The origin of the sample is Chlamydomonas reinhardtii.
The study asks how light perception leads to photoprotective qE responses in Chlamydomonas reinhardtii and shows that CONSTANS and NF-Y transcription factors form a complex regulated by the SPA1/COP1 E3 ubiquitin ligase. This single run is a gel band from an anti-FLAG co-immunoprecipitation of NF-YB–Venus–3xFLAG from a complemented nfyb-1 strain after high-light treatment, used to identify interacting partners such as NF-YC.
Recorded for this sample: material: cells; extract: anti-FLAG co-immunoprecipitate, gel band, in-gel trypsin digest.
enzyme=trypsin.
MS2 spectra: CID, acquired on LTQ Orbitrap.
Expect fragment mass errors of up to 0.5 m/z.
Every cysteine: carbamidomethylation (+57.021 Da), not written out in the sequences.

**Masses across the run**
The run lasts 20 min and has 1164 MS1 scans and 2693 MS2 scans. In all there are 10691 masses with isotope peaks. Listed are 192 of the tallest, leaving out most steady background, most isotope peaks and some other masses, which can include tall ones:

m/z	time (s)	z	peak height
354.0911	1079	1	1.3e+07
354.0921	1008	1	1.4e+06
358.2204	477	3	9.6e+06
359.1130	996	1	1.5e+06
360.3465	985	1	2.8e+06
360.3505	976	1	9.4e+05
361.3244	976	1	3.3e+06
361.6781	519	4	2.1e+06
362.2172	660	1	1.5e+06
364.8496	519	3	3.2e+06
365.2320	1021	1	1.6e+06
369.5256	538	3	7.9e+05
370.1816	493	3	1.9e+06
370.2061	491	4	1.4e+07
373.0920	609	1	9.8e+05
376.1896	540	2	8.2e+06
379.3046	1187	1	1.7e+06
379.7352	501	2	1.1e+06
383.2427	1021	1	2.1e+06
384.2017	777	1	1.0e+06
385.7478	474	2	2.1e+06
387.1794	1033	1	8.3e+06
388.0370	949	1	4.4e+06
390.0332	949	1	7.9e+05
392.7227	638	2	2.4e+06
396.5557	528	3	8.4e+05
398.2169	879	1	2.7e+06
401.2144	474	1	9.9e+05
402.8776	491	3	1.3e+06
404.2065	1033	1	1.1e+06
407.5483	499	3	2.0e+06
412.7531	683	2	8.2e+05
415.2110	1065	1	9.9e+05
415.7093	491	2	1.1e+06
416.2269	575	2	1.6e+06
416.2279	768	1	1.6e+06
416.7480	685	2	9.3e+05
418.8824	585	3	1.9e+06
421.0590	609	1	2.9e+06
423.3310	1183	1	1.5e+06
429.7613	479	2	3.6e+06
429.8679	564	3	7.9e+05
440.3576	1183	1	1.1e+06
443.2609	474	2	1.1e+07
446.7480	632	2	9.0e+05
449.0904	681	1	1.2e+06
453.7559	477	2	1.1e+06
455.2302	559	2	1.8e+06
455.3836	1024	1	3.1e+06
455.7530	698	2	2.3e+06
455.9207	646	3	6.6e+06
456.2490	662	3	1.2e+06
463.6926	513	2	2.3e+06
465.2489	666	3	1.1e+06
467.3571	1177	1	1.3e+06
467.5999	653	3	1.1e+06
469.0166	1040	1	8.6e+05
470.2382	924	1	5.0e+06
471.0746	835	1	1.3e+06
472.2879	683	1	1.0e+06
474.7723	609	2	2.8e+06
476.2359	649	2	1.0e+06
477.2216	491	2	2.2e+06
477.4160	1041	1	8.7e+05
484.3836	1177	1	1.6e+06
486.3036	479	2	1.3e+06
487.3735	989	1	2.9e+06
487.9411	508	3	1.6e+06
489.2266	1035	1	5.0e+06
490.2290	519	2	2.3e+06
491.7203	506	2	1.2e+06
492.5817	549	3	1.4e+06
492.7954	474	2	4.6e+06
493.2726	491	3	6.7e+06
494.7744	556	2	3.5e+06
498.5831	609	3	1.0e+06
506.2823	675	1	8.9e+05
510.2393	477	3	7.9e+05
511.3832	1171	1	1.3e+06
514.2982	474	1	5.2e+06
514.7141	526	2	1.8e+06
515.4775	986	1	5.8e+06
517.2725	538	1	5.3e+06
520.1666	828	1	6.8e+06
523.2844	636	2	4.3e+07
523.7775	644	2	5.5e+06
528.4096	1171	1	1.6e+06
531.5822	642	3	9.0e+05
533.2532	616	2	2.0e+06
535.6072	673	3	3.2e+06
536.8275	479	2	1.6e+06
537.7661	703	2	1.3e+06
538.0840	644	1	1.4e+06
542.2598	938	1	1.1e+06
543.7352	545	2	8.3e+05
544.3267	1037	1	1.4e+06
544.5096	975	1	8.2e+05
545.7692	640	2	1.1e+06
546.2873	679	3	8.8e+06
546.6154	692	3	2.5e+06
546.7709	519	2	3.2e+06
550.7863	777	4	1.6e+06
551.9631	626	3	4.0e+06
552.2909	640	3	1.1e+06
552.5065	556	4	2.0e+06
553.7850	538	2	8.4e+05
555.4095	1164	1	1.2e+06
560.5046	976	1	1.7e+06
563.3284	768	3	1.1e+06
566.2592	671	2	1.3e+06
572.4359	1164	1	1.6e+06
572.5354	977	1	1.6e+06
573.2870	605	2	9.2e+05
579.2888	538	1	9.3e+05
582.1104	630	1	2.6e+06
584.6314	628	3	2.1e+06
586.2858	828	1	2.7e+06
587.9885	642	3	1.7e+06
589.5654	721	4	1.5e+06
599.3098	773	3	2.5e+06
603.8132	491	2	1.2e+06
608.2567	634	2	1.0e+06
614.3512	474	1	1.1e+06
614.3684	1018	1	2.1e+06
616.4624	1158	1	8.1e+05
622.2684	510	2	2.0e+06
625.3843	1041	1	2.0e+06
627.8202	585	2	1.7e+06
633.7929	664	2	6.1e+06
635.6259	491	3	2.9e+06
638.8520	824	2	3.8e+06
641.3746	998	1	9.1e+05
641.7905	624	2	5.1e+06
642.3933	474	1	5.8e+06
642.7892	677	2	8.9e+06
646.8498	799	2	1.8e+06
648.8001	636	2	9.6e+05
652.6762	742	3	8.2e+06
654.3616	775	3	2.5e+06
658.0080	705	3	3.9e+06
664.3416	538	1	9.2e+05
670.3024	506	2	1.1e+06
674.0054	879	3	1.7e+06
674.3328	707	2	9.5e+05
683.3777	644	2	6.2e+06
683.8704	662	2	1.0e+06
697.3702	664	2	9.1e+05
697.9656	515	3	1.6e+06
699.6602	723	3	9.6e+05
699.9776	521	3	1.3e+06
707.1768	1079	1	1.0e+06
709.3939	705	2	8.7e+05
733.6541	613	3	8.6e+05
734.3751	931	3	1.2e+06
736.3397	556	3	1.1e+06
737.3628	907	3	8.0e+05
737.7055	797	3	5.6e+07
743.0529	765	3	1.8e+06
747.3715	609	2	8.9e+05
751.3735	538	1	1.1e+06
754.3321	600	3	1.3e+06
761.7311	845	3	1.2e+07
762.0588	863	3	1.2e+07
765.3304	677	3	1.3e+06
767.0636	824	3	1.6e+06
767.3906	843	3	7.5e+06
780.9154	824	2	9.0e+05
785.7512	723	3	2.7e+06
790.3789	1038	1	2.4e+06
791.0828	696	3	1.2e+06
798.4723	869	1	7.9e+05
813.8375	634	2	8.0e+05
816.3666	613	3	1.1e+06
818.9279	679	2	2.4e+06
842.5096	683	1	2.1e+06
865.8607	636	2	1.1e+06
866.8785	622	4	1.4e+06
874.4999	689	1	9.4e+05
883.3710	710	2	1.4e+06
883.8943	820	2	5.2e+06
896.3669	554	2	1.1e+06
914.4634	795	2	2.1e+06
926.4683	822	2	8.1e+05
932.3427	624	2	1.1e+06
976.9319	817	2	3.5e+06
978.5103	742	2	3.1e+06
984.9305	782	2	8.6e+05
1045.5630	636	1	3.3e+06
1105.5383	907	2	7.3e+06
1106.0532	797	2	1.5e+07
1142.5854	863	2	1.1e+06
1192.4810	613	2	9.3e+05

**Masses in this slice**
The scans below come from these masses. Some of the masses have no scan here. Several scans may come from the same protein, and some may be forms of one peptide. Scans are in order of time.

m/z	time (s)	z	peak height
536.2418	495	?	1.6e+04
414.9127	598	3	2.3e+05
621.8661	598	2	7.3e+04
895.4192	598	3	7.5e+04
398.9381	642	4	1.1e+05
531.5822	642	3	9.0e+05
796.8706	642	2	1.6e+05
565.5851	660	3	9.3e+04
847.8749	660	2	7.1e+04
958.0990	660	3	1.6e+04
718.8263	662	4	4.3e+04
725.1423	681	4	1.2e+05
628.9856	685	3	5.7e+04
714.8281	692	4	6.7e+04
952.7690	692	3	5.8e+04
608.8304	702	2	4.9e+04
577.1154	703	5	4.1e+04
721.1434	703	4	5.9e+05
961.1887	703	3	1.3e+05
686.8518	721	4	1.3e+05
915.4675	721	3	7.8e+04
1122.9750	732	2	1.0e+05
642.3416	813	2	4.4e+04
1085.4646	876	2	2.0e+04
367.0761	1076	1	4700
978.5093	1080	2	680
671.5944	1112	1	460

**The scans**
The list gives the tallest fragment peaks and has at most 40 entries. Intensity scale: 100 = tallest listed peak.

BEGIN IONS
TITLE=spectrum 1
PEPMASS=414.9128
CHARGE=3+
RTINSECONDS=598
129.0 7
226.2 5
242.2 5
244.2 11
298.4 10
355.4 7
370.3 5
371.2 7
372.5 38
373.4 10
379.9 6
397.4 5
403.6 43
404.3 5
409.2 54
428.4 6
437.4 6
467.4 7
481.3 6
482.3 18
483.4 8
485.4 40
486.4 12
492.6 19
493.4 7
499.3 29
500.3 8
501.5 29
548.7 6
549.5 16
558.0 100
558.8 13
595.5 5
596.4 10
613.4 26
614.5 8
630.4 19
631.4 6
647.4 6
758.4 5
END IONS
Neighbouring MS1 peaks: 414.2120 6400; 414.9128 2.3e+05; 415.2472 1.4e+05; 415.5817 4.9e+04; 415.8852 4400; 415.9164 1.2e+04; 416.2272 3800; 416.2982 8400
Peaks accounted for: y2 244.2; y4 485.4; y5 613.4; y7++ 437.4; y8++ 501.5; y9++ 558.0; b2 242.2; b3 370.3; b4 499.3; b5 630.4; b6 758.4; b6++ 379.9; y1-H2O 129.0; y2-H2O 226.2; y4-H2O 467.4; y5-NH3 596.4; b4-H2O 481.3; b4-NH3 482.3; y9+++ or y6++ 372.5; prec-H2O+++ 409.2; y4 iso1 486.4; y5 iso1 614.5; b5 iso1 631.4
Interpretation: KLQEMQLKPK
Estimated confidence: 99%
Protein: rRNA 2'-O-methyltransferase fibrillarin (CHLRE_02g077300v5, A8IA86)

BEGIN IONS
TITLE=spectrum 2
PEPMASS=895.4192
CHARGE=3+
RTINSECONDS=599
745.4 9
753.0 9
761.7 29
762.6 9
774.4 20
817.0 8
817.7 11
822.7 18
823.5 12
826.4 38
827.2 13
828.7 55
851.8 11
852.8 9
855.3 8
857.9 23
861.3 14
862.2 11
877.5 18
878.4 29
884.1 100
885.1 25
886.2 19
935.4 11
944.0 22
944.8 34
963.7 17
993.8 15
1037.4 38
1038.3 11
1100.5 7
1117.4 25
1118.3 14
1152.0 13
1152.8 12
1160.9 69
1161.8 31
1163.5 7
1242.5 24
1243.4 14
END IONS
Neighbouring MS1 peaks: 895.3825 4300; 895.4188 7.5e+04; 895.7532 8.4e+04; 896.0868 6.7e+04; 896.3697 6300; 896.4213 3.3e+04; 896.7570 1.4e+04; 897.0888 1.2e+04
Peaks accounted for: y7 826.4; y9 1100.5; y13++ 761.7; y16++ 944.0; y17++ 993.8; y18++ 1037.4; y19++ 1117.4; y20++ 1160.9; y21+++ 828.7; b10 1163.5; b15++ 861.3; y14-H2O++ 817.0; y7 iso1 827.2
Interpretation: NSYSCSVVHEGLHNHHTTKSFSR
Estimated confidence: 90%

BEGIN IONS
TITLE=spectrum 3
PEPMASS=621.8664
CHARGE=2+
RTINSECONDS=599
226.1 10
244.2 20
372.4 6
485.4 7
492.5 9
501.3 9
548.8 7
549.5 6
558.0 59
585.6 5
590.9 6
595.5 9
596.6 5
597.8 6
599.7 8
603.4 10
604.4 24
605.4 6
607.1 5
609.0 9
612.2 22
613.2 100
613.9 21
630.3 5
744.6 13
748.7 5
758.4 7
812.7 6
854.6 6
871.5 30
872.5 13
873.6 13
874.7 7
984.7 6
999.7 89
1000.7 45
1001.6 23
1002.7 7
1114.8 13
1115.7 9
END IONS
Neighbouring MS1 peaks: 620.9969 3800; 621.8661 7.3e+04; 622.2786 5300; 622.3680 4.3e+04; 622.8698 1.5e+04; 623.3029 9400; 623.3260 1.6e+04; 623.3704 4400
Same neutral mass as scan 1, at another charge and at about the same time. Shared peaks include scan 1's b5, b6, y2, y4, y8++ and y9++.
Peaks accounted for: y2 244.2; y3 372.4; y4 485.4; y6 744.6; y7 873.6; y8 1001.6; y8++ 501.3; y9 1114.8; y9++ 558.0; b5 630.3; b6 758.4; b7 871.5; b8 999.7; y5-H2O 595.5; y8-NH3 984.7; y8-H2O++ 492.5; b7-NH3 854.6; prec-H2O++ 613.2; b7 iso1 872.5; y7 iso1 874.7; b8 iso1 1000.7; y8 iso1 1002.7; y9 iso1 1115.7
Interpretation: KLQEMQLKPK
Estimated confidence: 99%
Protein: rRNA 2'-O-methyltransferase fibrillarin (CHLRE_02g077300v5, A8IA86)

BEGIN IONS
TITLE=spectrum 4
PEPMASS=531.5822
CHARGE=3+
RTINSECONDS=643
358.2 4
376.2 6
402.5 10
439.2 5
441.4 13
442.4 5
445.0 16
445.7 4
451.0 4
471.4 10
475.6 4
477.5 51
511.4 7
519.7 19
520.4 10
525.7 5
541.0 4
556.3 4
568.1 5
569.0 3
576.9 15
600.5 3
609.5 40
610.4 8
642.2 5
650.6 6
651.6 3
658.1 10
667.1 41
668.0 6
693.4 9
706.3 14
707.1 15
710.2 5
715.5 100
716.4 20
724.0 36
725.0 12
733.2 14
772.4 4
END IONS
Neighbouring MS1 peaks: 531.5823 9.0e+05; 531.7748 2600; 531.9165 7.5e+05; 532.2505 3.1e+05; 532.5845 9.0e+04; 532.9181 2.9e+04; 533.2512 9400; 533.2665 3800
Peaks accounted for: y3 441.4; y4 556.3; y5 693.4; y8++ 541.0; y9++ 609.5; y10++ 667.1; y10+++ 445.0; y11++ 715.5; y11+++ 477.5; b3 376.2; b6 772.4; b7++ 451.0; b8++ 519.7; b9++ 576.9; b11++ 724.0; y11-H2O++ 706.3; b3-H2O 358.2; y3 iso1 442.4
Interpretation: YPDHMKQHDFFK
Estimated confidence: 99%
Protein: Green fluorescent protein (GFP, P42212, Aequorea victoria)

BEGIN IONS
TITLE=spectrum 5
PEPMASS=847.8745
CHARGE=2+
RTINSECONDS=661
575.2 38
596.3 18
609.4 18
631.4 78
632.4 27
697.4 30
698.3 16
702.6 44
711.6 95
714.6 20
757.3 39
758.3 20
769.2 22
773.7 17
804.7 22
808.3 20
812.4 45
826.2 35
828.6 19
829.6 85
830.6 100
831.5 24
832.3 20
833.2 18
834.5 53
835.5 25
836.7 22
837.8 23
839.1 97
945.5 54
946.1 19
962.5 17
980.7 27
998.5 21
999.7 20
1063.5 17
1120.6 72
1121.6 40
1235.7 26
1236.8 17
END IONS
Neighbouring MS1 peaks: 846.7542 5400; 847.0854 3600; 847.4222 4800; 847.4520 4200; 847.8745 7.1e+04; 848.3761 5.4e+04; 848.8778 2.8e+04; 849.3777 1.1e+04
Peaks accounted for: y5 596.3; y6 697.4; y7 834.5; y9 962.5; y10 1063.5; y11 1120.6; y12 1235.7; y13++ 711.6; y14++ 769.2; b5 575.2; b6 632.4; b10 998.5; prec-H2O++ 839.1; y6 iso1 698.3; y7 iso1 835.5; y11 iso1 1121.6; y12 iso1 1236.8
Interpretation: TGDWN(deam)GTGAHTNFSTK
Estimated confidence: 98%
Protein: Glutamine synthetase, chloroplastic (GLN2, Q42689)

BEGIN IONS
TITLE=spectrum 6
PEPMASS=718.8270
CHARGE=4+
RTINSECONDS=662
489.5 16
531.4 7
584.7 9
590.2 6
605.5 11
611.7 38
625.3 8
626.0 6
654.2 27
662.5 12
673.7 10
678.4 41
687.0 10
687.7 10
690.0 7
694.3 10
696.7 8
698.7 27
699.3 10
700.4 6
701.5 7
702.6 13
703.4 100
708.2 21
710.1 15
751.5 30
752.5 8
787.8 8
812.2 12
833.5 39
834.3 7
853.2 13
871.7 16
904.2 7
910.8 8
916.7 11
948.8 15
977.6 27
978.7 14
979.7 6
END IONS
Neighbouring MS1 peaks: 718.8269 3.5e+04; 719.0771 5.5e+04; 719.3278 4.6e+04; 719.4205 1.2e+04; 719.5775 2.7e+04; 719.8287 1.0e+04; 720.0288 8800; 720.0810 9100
Peaks accounted for: y4 531.4; y6 751.5; y8 977.6; y8++ 489.5; y14++ 853.2; y15++ 910.8; y20+++ 833.5; y21+++ 871.7; b15++ 948.8; y6 iso1 752.5; y8 iso1 978.7
Interpretation: YPDHM(ox)KQHDFFKSAM(ox)PEGYVQER
Estimated confidence: 95%
Protein: Green fluorescent protein (GFP, P42212, Aequorea victoria)

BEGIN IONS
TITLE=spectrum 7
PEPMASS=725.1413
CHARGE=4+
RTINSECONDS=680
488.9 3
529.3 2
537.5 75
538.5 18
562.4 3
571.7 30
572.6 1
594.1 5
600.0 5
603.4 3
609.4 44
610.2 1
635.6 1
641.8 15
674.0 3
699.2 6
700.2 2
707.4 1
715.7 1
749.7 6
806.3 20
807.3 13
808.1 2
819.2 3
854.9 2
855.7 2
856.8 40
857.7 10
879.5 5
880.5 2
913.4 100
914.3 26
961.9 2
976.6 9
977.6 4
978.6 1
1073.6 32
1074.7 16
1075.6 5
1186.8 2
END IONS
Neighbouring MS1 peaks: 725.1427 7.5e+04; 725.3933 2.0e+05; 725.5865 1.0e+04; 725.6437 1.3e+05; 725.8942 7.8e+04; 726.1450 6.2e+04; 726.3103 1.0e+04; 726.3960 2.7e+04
Peaks accounted for: y7 879.5; y8 976.6; y8++ 488.9; y9 1073.6; y9++ 537.5; y10++ 594.1; b16++ 856.8; b16+++ 571.7; b17++ 913.4; b17+++ 609.4; b18+++ 641.8; b19+++ 674.0; y7 iso1 880.5; y8 iso1 977.6; y9 iso1 1074.7
Interpretation: TISKPKGSVRAPQVYVLPPPEEEM(ox)TK
Estimated confidence: 60%
Could also be: another sequence or form (prob. 40%)

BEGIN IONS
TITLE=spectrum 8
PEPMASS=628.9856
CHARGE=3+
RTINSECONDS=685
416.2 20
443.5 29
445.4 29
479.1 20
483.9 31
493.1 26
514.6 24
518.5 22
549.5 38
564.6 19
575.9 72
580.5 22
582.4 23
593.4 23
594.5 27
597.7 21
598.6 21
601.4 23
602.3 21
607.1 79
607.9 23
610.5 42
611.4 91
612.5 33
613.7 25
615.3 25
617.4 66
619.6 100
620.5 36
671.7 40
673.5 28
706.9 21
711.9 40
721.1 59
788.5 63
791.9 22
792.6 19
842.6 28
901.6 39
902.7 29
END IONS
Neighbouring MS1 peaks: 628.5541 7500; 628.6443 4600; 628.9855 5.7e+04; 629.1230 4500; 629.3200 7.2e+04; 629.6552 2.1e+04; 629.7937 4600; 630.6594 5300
Peaks accounted for: y4 445.4; y6 673.5; y7 788.5; y8 901.6; y15++ 791.9; b9++ 443.5; b10++ 493.1; b11++ 549.5; b12++ 607.1; b13++ 671.7; b14++ 721.1; y8 iso1 902.7
Interpretation: SSETKGAHSVLDEVAQAR
Estimated confidence: 85%
Could also be: another sequence or form (prob. 15%)
Protein: Mitochondrial import inner membrane translocase subunit TIM50 (CHLRE_12g505950v5, A0A2K3D2X2)

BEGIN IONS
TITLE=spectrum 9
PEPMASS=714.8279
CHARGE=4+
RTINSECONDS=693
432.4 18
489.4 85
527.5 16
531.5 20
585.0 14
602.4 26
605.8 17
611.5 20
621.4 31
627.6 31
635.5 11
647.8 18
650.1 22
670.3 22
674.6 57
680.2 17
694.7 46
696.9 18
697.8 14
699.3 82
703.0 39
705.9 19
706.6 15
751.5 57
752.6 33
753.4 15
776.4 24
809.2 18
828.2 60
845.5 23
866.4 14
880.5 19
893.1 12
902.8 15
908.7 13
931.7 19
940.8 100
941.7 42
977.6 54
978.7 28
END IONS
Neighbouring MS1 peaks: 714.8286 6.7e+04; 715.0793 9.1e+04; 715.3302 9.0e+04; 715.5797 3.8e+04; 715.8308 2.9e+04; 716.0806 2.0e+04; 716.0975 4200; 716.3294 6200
Against scan 6, this peptide measures about 16.00 Da lighter. Shared peaks include that scan's y4, y6, y8 and y8++. Moved by the same mass, divided by the ion's charge: that scan's b15++ to 940.8, y15++ to 902.8, y20+++ to 828.2.
Peaks accounted for: y3 432.4; y4 531.5; y6 751.5; y7 880.5; y8 977.6; y8++ 489.4; y15++ 902.8; y15+++ 602.4; y20+++ 828.2; b8++ 527.5; b9++ 585.0; b15++ 940.8; b15+++ 627.6; b17+++ 703.0; b15-H2O++ 931.7; y6 iso1 752.6; y8 iso1 978.7
Interpretation: YPDHM(ox)KQHDFFKSAMPEGYVQER
Estimated confidence: 60%
Could also be: YPDHMKQHDFFKSAM(ox)PEGYVQER (prob. 35%)
Protein: Green fluorescent protein (GFP, P42212, Aequorea victoria)

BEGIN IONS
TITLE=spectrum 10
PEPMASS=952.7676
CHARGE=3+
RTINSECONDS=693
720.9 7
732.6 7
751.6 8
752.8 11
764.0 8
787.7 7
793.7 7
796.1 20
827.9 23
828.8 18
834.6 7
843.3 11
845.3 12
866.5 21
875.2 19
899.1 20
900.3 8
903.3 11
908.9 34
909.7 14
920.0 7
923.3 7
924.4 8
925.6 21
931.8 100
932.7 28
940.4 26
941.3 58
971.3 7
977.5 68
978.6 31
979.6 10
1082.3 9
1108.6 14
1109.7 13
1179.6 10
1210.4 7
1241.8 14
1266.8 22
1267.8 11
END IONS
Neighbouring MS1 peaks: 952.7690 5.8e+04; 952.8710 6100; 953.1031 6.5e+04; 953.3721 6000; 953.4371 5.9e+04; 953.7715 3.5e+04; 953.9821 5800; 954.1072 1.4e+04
Relative to scan 6, this peptide measures about 16.00 Da lighter. Recurring here: scan 6's y6 and y8. Moved by the same mass, divided by the ion's charge: scan 6's b15++ to 940.4, y14++ to 845.3.
Peaks accounted for: y6 751.6; y8 977.5; y9 1108.6; y10 1179.6; y11 1266.8; y14++ 845.3; y16++ 971.3; b12++ 796.1; b14++ 875.2; b15++ 940.4; b18++ 1082.3; y8 iso1 978.6; y9 iso1 1109.7; y11 iso1 1267.8
Interpretation: YPDHM(ox)KQHDFFKSAMPEGYVQER
Estimated confidence: 85%
Could also be: another sequence or form (prob. 15%)
Protein: Green fluorescent protein (GFP, P42212, Aequorea victoria)

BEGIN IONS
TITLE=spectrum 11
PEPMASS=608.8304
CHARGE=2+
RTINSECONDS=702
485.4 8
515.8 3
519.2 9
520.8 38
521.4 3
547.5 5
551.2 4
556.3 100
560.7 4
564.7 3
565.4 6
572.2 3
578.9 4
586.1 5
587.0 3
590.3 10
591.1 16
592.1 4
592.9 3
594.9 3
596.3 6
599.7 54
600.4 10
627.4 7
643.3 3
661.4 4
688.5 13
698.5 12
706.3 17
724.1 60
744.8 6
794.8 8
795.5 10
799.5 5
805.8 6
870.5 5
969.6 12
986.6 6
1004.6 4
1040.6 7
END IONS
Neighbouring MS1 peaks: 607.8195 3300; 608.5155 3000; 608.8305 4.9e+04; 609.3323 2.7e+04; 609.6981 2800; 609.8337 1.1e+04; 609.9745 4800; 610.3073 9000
Peaks accounted for: y6 519.2; y7 590.3; y8 661.4; y13 1004.6; b6 485.4; b7 556.3; b8 627.4; b9 698.5; b10 799.5; b11 870.5; b12 969.6; b13 1040.6; y7-H2O 572.2; y13-H2O 986.6; prec-H2O++ 599.7
Interpretation: IVGGSAAAATAVAAS
Estimated confidence: 99%
Protein: Ribosomal protein L1 (CHLRE_07g314100v5, A8I645)

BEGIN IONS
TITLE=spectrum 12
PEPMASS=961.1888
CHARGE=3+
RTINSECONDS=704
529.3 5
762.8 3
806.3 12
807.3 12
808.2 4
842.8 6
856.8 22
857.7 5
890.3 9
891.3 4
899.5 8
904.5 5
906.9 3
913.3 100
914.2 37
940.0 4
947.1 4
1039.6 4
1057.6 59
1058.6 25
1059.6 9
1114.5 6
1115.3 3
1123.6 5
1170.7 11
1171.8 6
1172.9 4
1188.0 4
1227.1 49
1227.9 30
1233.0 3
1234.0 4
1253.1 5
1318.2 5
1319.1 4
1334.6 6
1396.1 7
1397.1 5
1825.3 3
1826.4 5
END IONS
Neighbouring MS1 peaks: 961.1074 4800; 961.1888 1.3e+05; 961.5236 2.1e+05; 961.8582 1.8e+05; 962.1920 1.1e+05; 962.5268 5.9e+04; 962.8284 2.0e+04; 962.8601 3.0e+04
Peaks accounted for: y9 1057.6; y9++ 529.3; y10 1170.7; y22++ 1227.1; b15++ 807.3; b16++ 856.8; b17 1825.3; b17++ 913.3; b22++ 1188.0; y10 iso1 1171.8
Interpretation: TISKPKGSVRAPQVYVLPPPEEEMTK
Estimated confidence: 90%

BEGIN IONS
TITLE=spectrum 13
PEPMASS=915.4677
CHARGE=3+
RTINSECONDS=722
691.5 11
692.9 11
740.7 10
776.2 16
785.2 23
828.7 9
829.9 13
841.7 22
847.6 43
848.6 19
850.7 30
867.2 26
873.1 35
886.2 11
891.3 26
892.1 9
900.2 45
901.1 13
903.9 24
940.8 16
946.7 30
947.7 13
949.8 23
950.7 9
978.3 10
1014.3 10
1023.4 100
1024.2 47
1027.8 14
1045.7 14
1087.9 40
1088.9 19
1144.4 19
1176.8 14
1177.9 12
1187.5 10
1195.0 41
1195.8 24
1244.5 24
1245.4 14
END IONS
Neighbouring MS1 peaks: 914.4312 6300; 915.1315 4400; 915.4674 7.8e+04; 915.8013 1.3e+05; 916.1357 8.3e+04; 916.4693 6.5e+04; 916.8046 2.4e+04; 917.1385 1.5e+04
Peaks accounted for: y6 691.5; y8 847.6; y9 946.7; y10 1045.7; y11 1176.8; y13++ 692.9; y15++ 828.7; y18++ 1023.4; y19++ 1087.9; y20++ 1144.4; y21++ 1195.0; y22++ 1244.5; b13++ 785.2; b14++ 850.7; b15++ 900.2; b16++ 949.8; b17++ 978.3; b18++ 1027.8; b20++ 1187.5; b12-H2O++ 740.7; b13-H2O++ 776.2; b16-H2O++ 940.8; y8 iso1 848.6; y9 iso1 947.7; y11 iso1 1177.9
Interpretation: EQVTLEPYERDHAMVVGVYRPAGK
Estimated confidence: 99%
Protein: rRNA 2'-O-methyltransferase fibrillarin (CHLRE_02g077300v5, A8IA86)

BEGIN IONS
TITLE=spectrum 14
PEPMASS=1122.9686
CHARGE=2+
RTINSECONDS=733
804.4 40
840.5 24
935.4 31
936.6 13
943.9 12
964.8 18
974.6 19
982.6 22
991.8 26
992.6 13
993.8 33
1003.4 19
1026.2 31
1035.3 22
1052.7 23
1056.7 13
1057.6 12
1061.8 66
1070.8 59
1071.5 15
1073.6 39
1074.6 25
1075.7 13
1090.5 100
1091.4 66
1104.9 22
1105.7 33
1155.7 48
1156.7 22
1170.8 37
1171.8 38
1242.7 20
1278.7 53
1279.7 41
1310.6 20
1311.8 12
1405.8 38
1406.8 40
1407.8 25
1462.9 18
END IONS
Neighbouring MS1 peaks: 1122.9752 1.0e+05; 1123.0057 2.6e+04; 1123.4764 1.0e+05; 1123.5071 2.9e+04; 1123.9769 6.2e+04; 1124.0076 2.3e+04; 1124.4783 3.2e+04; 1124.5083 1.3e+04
Peaks accounted for: y11 840.5; y12 1003.4; y13 1090.5; y15 1310.6; y23++ 993.8; y24++ 1073.6; b10 935.4; b12 1155.7; b13 1242.7; b14 1405.8; b15 1462.9; b22++ 991.8; b23++ 1035.3; b24++ 1070.8; b11-H2O 974.6; b10 iso1 936.6; y13 iso1 1091.4; b12 iso1 1156.7; y15 iso1 1311.8; b14 iso1 1406.8
Interpretation: VCGRGGGGSFGYSYGGGSGGGFSAS
Estimated confidence: 99%
Protein: Keratin, type I cytoskeletal 9 (KRT9, P35527, Homo sapiens) (or a close relative), a common contaminant

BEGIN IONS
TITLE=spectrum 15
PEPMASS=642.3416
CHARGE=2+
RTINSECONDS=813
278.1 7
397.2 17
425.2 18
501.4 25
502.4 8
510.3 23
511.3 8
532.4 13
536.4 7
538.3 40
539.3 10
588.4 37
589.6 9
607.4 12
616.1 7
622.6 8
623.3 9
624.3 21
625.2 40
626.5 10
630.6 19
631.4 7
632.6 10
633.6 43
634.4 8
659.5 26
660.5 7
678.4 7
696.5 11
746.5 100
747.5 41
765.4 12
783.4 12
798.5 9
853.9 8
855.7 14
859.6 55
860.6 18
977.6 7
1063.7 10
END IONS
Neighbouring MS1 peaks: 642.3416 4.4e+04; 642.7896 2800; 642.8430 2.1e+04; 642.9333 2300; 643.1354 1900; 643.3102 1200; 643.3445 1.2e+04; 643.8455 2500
Peaks accounted for: y5 501.4; y6 588.4; y7 659.5; y8 746.5; y9 859.6; y11 1063.7; y11++ 532.4; b3 278.1; b4 425.2; b5 538.3; b6 625.2; b7 696.5; b8 783.4; b6-H2O 607.4; b7-H2O 678.4; b8-H2O 765.4; a4 397.2; a5 510.3; prec-H2O++ 633.6; y5 iso1 502.4; b5 iso1 539.3; y6 iso1 589.6; y7 iso1 660.5; y8 iso1 747.5; y9 iso1 860.6
Interpretation: GYGFISASGGVLR
Estimated confidence: 99%
Protein: Pherophorin domain-containing protein (CHLRE_04g221450v5, A0A2K3DUA6)

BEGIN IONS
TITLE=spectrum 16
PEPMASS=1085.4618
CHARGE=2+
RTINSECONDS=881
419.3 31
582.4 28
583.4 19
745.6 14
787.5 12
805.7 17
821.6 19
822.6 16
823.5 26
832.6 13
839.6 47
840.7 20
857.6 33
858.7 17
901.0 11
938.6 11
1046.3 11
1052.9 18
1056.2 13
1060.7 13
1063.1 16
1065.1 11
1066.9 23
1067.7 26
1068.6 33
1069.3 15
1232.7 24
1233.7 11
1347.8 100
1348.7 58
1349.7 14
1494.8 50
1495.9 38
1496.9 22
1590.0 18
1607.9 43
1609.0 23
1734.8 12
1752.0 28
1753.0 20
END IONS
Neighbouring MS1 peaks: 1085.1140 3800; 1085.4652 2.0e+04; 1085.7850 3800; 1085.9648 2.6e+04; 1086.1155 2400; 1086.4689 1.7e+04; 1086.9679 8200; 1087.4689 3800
Peaks accounted for: y3 419.3; y4 582.4; y5 745.6; y6 832.6; y8 1060.7; y10 1232.7; y11 1347.8; y12 1494.8; y13 1607.9; b7 823.5; b8 938.6; b15-NH3 1734.8; y10 iso1 1233.7; y11 iso1 1348.7; y12 iso1 1495.9; y13 iso1 1609.0
Interpretation: STCDVLFN(deam)GDNNSYYPFR
Estimated confidence: 98%
Protein: Pherophorin domain-containing protein (CHLRE_04g221450v5, A0A2K3DUA6)

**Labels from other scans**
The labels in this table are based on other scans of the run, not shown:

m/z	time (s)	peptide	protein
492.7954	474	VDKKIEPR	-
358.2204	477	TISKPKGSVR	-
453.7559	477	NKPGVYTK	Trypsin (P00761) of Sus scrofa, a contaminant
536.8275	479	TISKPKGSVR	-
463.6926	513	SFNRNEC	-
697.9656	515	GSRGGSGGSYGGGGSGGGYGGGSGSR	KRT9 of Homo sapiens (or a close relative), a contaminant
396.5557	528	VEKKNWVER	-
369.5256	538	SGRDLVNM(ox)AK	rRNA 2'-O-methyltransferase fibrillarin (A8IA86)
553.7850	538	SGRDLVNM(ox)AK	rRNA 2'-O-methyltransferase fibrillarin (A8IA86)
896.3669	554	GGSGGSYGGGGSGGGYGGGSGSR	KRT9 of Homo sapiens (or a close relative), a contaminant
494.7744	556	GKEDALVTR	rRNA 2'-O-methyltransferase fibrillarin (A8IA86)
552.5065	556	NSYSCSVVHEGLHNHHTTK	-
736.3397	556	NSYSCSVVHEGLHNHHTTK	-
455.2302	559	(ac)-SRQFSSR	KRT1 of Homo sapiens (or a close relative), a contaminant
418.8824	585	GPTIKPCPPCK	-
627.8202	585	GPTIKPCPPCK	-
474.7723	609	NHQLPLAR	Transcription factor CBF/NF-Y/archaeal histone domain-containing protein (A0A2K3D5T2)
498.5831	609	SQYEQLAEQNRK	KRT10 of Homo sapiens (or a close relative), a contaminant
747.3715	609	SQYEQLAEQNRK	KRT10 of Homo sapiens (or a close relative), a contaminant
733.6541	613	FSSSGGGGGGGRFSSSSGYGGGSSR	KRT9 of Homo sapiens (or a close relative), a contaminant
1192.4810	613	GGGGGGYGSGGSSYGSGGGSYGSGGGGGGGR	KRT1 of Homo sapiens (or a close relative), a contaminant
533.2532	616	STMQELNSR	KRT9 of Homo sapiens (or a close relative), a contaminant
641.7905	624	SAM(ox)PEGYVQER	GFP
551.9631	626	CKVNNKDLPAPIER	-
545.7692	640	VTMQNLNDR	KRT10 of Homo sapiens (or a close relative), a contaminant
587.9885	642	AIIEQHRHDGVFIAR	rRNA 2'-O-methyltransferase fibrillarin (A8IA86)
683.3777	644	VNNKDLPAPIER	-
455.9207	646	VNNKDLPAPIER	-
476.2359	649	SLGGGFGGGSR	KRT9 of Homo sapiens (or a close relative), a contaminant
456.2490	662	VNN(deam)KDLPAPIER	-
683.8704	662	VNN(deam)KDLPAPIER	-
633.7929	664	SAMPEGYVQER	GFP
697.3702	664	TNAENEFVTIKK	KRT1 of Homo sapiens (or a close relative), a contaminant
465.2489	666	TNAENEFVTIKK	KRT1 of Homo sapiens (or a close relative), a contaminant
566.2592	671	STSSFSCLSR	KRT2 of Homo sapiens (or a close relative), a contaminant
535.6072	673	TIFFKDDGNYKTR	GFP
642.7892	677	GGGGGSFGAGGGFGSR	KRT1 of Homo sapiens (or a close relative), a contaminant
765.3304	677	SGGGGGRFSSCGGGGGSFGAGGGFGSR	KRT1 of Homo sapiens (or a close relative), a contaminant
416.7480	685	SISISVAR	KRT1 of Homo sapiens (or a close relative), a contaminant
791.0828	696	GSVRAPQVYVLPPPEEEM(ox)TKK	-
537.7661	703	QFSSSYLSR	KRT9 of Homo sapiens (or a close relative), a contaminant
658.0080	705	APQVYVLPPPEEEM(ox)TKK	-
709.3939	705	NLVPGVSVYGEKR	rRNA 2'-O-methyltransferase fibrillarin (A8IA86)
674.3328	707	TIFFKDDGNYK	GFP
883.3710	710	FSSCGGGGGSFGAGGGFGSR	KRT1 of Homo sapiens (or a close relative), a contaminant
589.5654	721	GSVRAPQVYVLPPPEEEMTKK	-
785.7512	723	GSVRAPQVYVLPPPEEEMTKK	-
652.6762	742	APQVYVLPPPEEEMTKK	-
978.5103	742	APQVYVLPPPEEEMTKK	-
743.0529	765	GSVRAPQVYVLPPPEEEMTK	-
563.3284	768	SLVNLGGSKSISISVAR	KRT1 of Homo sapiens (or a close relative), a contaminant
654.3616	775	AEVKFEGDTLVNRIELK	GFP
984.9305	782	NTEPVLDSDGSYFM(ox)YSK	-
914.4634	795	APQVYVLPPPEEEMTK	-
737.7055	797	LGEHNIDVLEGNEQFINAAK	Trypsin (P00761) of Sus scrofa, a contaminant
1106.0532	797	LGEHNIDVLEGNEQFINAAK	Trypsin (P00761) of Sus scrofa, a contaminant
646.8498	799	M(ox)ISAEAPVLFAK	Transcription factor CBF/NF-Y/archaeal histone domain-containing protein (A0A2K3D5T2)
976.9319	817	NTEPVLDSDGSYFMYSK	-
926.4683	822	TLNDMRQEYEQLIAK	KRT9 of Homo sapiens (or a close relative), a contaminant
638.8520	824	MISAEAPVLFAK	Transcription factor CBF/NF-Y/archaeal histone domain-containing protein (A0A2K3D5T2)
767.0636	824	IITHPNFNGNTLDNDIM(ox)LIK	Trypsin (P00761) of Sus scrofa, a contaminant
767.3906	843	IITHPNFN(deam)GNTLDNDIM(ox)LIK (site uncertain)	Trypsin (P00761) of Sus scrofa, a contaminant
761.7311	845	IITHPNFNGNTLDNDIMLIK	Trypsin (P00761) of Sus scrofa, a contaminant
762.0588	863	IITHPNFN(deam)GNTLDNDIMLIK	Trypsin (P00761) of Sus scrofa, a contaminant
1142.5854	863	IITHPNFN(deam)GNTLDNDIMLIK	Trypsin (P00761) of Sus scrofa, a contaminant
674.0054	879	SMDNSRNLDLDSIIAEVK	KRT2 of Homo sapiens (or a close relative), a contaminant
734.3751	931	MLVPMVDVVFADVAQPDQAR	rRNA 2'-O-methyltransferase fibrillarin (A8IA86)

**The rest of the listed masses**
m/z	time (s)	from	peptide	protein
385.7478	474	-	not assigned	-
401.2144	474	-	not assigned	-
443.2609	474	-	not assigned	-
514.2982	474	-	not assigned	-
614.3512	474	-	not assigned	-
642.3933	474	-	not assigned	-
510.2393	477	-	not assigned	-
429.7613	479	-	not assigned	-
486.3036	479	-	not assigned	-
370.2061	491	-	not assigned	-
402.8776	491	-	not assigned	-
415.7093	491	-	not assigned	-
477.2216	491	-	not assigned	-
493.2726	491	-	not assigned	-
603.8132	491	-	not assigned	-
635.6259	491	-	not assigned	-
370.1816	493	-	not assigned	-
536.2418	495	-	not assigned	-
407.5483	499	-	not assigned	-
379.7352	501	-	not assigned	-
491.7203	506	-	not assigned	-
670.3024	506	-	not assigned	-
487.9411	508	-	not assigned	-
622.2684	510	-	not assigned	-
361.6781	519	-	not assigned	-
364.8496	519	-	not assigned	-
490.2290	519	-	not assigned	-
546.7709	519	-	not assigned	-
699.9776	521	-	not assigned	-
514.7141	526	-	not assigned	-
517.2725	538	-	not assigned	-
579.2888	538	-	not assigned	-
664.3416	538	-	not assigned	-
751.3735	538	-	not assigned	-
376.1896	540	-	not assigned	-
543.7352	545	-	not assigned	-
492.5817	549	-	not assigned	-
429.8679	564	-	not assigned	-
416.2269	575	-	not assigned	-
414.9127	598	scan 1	KLQEMQLKPK	rRNA 2'-O-methyltransferase fibrillarin (A8IA86)
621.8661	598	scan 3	KLQEMQLKPK	rRNA 2'-O-methyltransferase fibrillarin (A8IA86)
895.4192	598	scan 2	NSYSCSVVHEGLHNHHTTKSFSR	-
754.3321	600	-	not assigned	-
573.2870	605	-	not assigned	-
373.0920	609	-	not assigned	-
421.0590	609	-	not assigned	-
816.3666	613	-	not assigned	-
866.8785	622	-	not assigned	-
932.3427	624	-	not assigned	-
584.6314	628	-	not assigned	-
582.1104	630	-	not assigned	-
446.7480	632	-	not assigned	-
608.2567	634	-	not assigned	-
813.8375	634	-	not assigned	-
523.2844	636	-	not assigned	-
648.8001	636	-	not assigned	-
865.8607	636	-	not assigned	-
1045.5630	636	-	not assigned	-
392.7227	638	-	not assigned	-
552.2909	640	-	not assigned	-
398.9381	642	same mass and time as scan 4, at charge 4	YPDHMKQHDFFK	GFP
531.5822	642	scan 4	YPDHMKQHDFFK	GFP
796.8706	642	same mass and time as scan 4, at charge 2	YPDHMKQHDFFK	GFP
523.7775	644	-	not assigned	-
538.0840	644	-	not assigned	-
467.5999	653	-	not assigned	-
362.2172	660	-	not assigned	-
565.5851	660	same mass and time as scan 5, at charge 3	TGDWN(deam)GTGAHTNFSTK	GLN2
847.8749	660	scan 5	TGDWN(deam)GTGAHTNFSTK	GLN2
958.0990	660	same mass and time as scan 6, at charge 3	YPDHM(ox)KQHDFFKSAM(ox)PEGYVQER	GFP
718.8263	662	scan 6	YPDHM(ox)KQHDFFKSAM(ox)PEGYVQER	GFP
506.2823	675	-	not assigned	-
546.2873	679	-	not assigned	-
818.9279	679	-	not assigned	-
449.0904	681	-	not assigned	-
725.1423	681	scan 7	TISKPKGSVRAPQVYVLPPPEEEM(ox)TK (uncertain)	-
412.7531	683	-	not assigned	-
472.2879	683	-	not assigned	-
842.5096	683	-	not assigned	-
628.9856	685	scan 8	SSETKGAHSVLDEVAQAR	Mitochondrial import inner membrane translocase subunit TIM50 (A0A2K3D2X2)
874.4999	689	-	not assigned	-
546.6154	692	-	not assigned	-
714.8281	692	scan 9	YPDHM(ox)KQHDFFKSAMPEGYVQER (site uncertain)	GFP
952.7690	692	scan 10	YPDHM(ox)KQHDFFKSAMPEGYVQER	GFP
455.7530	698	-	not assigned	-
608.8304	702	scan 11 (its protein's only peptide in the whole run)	IVGGSAAAATAVAAS	Ribosomal protein L1 (A8I645) (rests on one peptide)
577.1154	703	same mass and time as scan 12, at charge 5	TISKPKGSVRAPQVYVLPPPEEEMTK	-
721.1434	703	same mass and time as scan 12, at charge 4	TISKPKGSVRAPQVYVLPPPEEEMTK	-
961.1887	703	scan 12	TISKPKGSVRAPQVYVLPPPEEEMTK	-
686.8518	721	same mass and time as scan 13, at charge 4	EQVTLEPYERDHAMVVGVYRPAGK	rRNA 2'-O-methyltransferase fibrillarin (A8IA86)
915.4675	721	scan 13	EQVTLEPYERDHAMVVGVYRPAGK	rRNA 2'-O-methyltransferase fibrillarin (A8IA86)
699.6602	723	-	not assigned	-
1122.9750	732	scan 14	VCGRGGGGSFGYSYGGGSGGGFSAS	KRT9 of Homo sapiens (or a close relative), a contaminant
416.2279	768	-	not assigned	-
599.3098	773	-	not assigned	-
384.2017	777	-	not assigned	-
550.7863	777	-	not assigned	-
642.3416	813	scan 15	GYGFISASGGVLR	Pherophorin domain-containing protein (A0A2K3DUA6)
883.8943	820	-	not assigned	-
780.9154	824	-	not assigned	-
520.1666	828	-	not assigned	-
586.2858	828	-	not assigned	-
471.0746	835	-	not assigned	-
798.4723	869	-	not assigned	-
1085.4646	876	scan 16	STCDVLFN(deam)GDNNSYYPFR	Pherophorin domain-containing protein (A0A2K3DUA6)
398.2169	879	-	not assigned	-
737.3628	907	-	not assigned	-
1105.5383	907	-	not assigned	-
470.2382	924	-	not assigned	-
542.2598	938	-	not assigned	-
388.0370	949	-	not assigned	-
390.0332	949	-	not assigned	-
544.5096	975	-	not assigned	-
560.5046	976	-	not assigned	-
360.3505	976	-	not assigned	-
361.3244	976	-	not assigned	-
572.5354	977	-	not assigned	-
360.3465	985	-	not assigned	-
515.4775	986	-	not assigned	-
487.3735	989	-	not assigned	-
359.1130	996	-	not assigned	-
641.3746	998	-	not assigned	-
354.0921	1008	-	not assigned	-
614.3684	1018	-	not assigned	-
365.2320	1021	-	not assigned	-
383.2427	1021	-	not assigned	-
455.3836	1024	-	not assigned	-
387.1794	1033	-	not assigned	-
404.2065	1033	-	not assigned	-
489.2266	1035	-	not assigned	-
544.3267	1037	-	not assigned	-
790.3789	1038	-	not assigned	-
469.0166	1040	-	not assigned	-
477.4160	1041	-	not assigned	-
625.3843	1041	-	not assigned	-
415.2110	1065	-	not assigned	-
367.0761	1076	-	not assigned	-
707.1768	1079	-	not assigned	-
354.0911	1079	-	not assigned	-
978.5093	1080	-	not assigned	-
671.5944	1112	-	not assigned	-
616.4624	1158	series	likely a PEG-type polymer or detergent, one of a series with steps of C2H4O	-
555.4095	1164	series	likely a PEG-type polymer or detergent, one of a series with steps of C2H4O	-
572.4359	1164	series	likely a PEG-type polymer or detergent, one of a series with steps of C2H4O	-
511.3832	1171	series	likely a PEG-type polymer or detergent, one of a series with steps of C2H4O	-
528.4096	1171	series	likely a PEG-type polymer or detergent, one of a series with steps of C2H4O	-
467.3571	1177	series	likely a PEG-type polymer or detergent, one of a series with steps of C2H4O	-
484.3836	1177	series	likely a PEG-type polymer or detergent, one of a series with steps of C2H4O	-
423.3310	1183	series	likely a PEG-type polymer or detergent, one of a series with steps of C2H4O	-
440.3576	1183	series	likely a PEG-type polymer or detergent, one of a series with steps of C2H4O	-
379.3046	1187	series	likely a PEG-type polymer or detergent, one of a series with steps of C2H4O	-

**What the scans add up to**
- Scans 1, 3 and 13: 2 peptides of rRNA 2'-O-methyltransferase fibrillarin (CHLRE_02g077300v5, A8IA86). These scans cover residues 279-312 of its 315 residues.
- Scans 4, 6, 9 and 10: 2 peptides of Green fluorescent protein (GFP, P42212, Aequorea victoria). These scans cover residues 74-96 of its 238 residues.
- Scans 15 and 16: 2 peptides of Pherophorin domain-containing protein (CHLRE_04g221450v5, A0A2K3DUA6). These scans cover residues 265-282 and 342-354 of its 756 residues.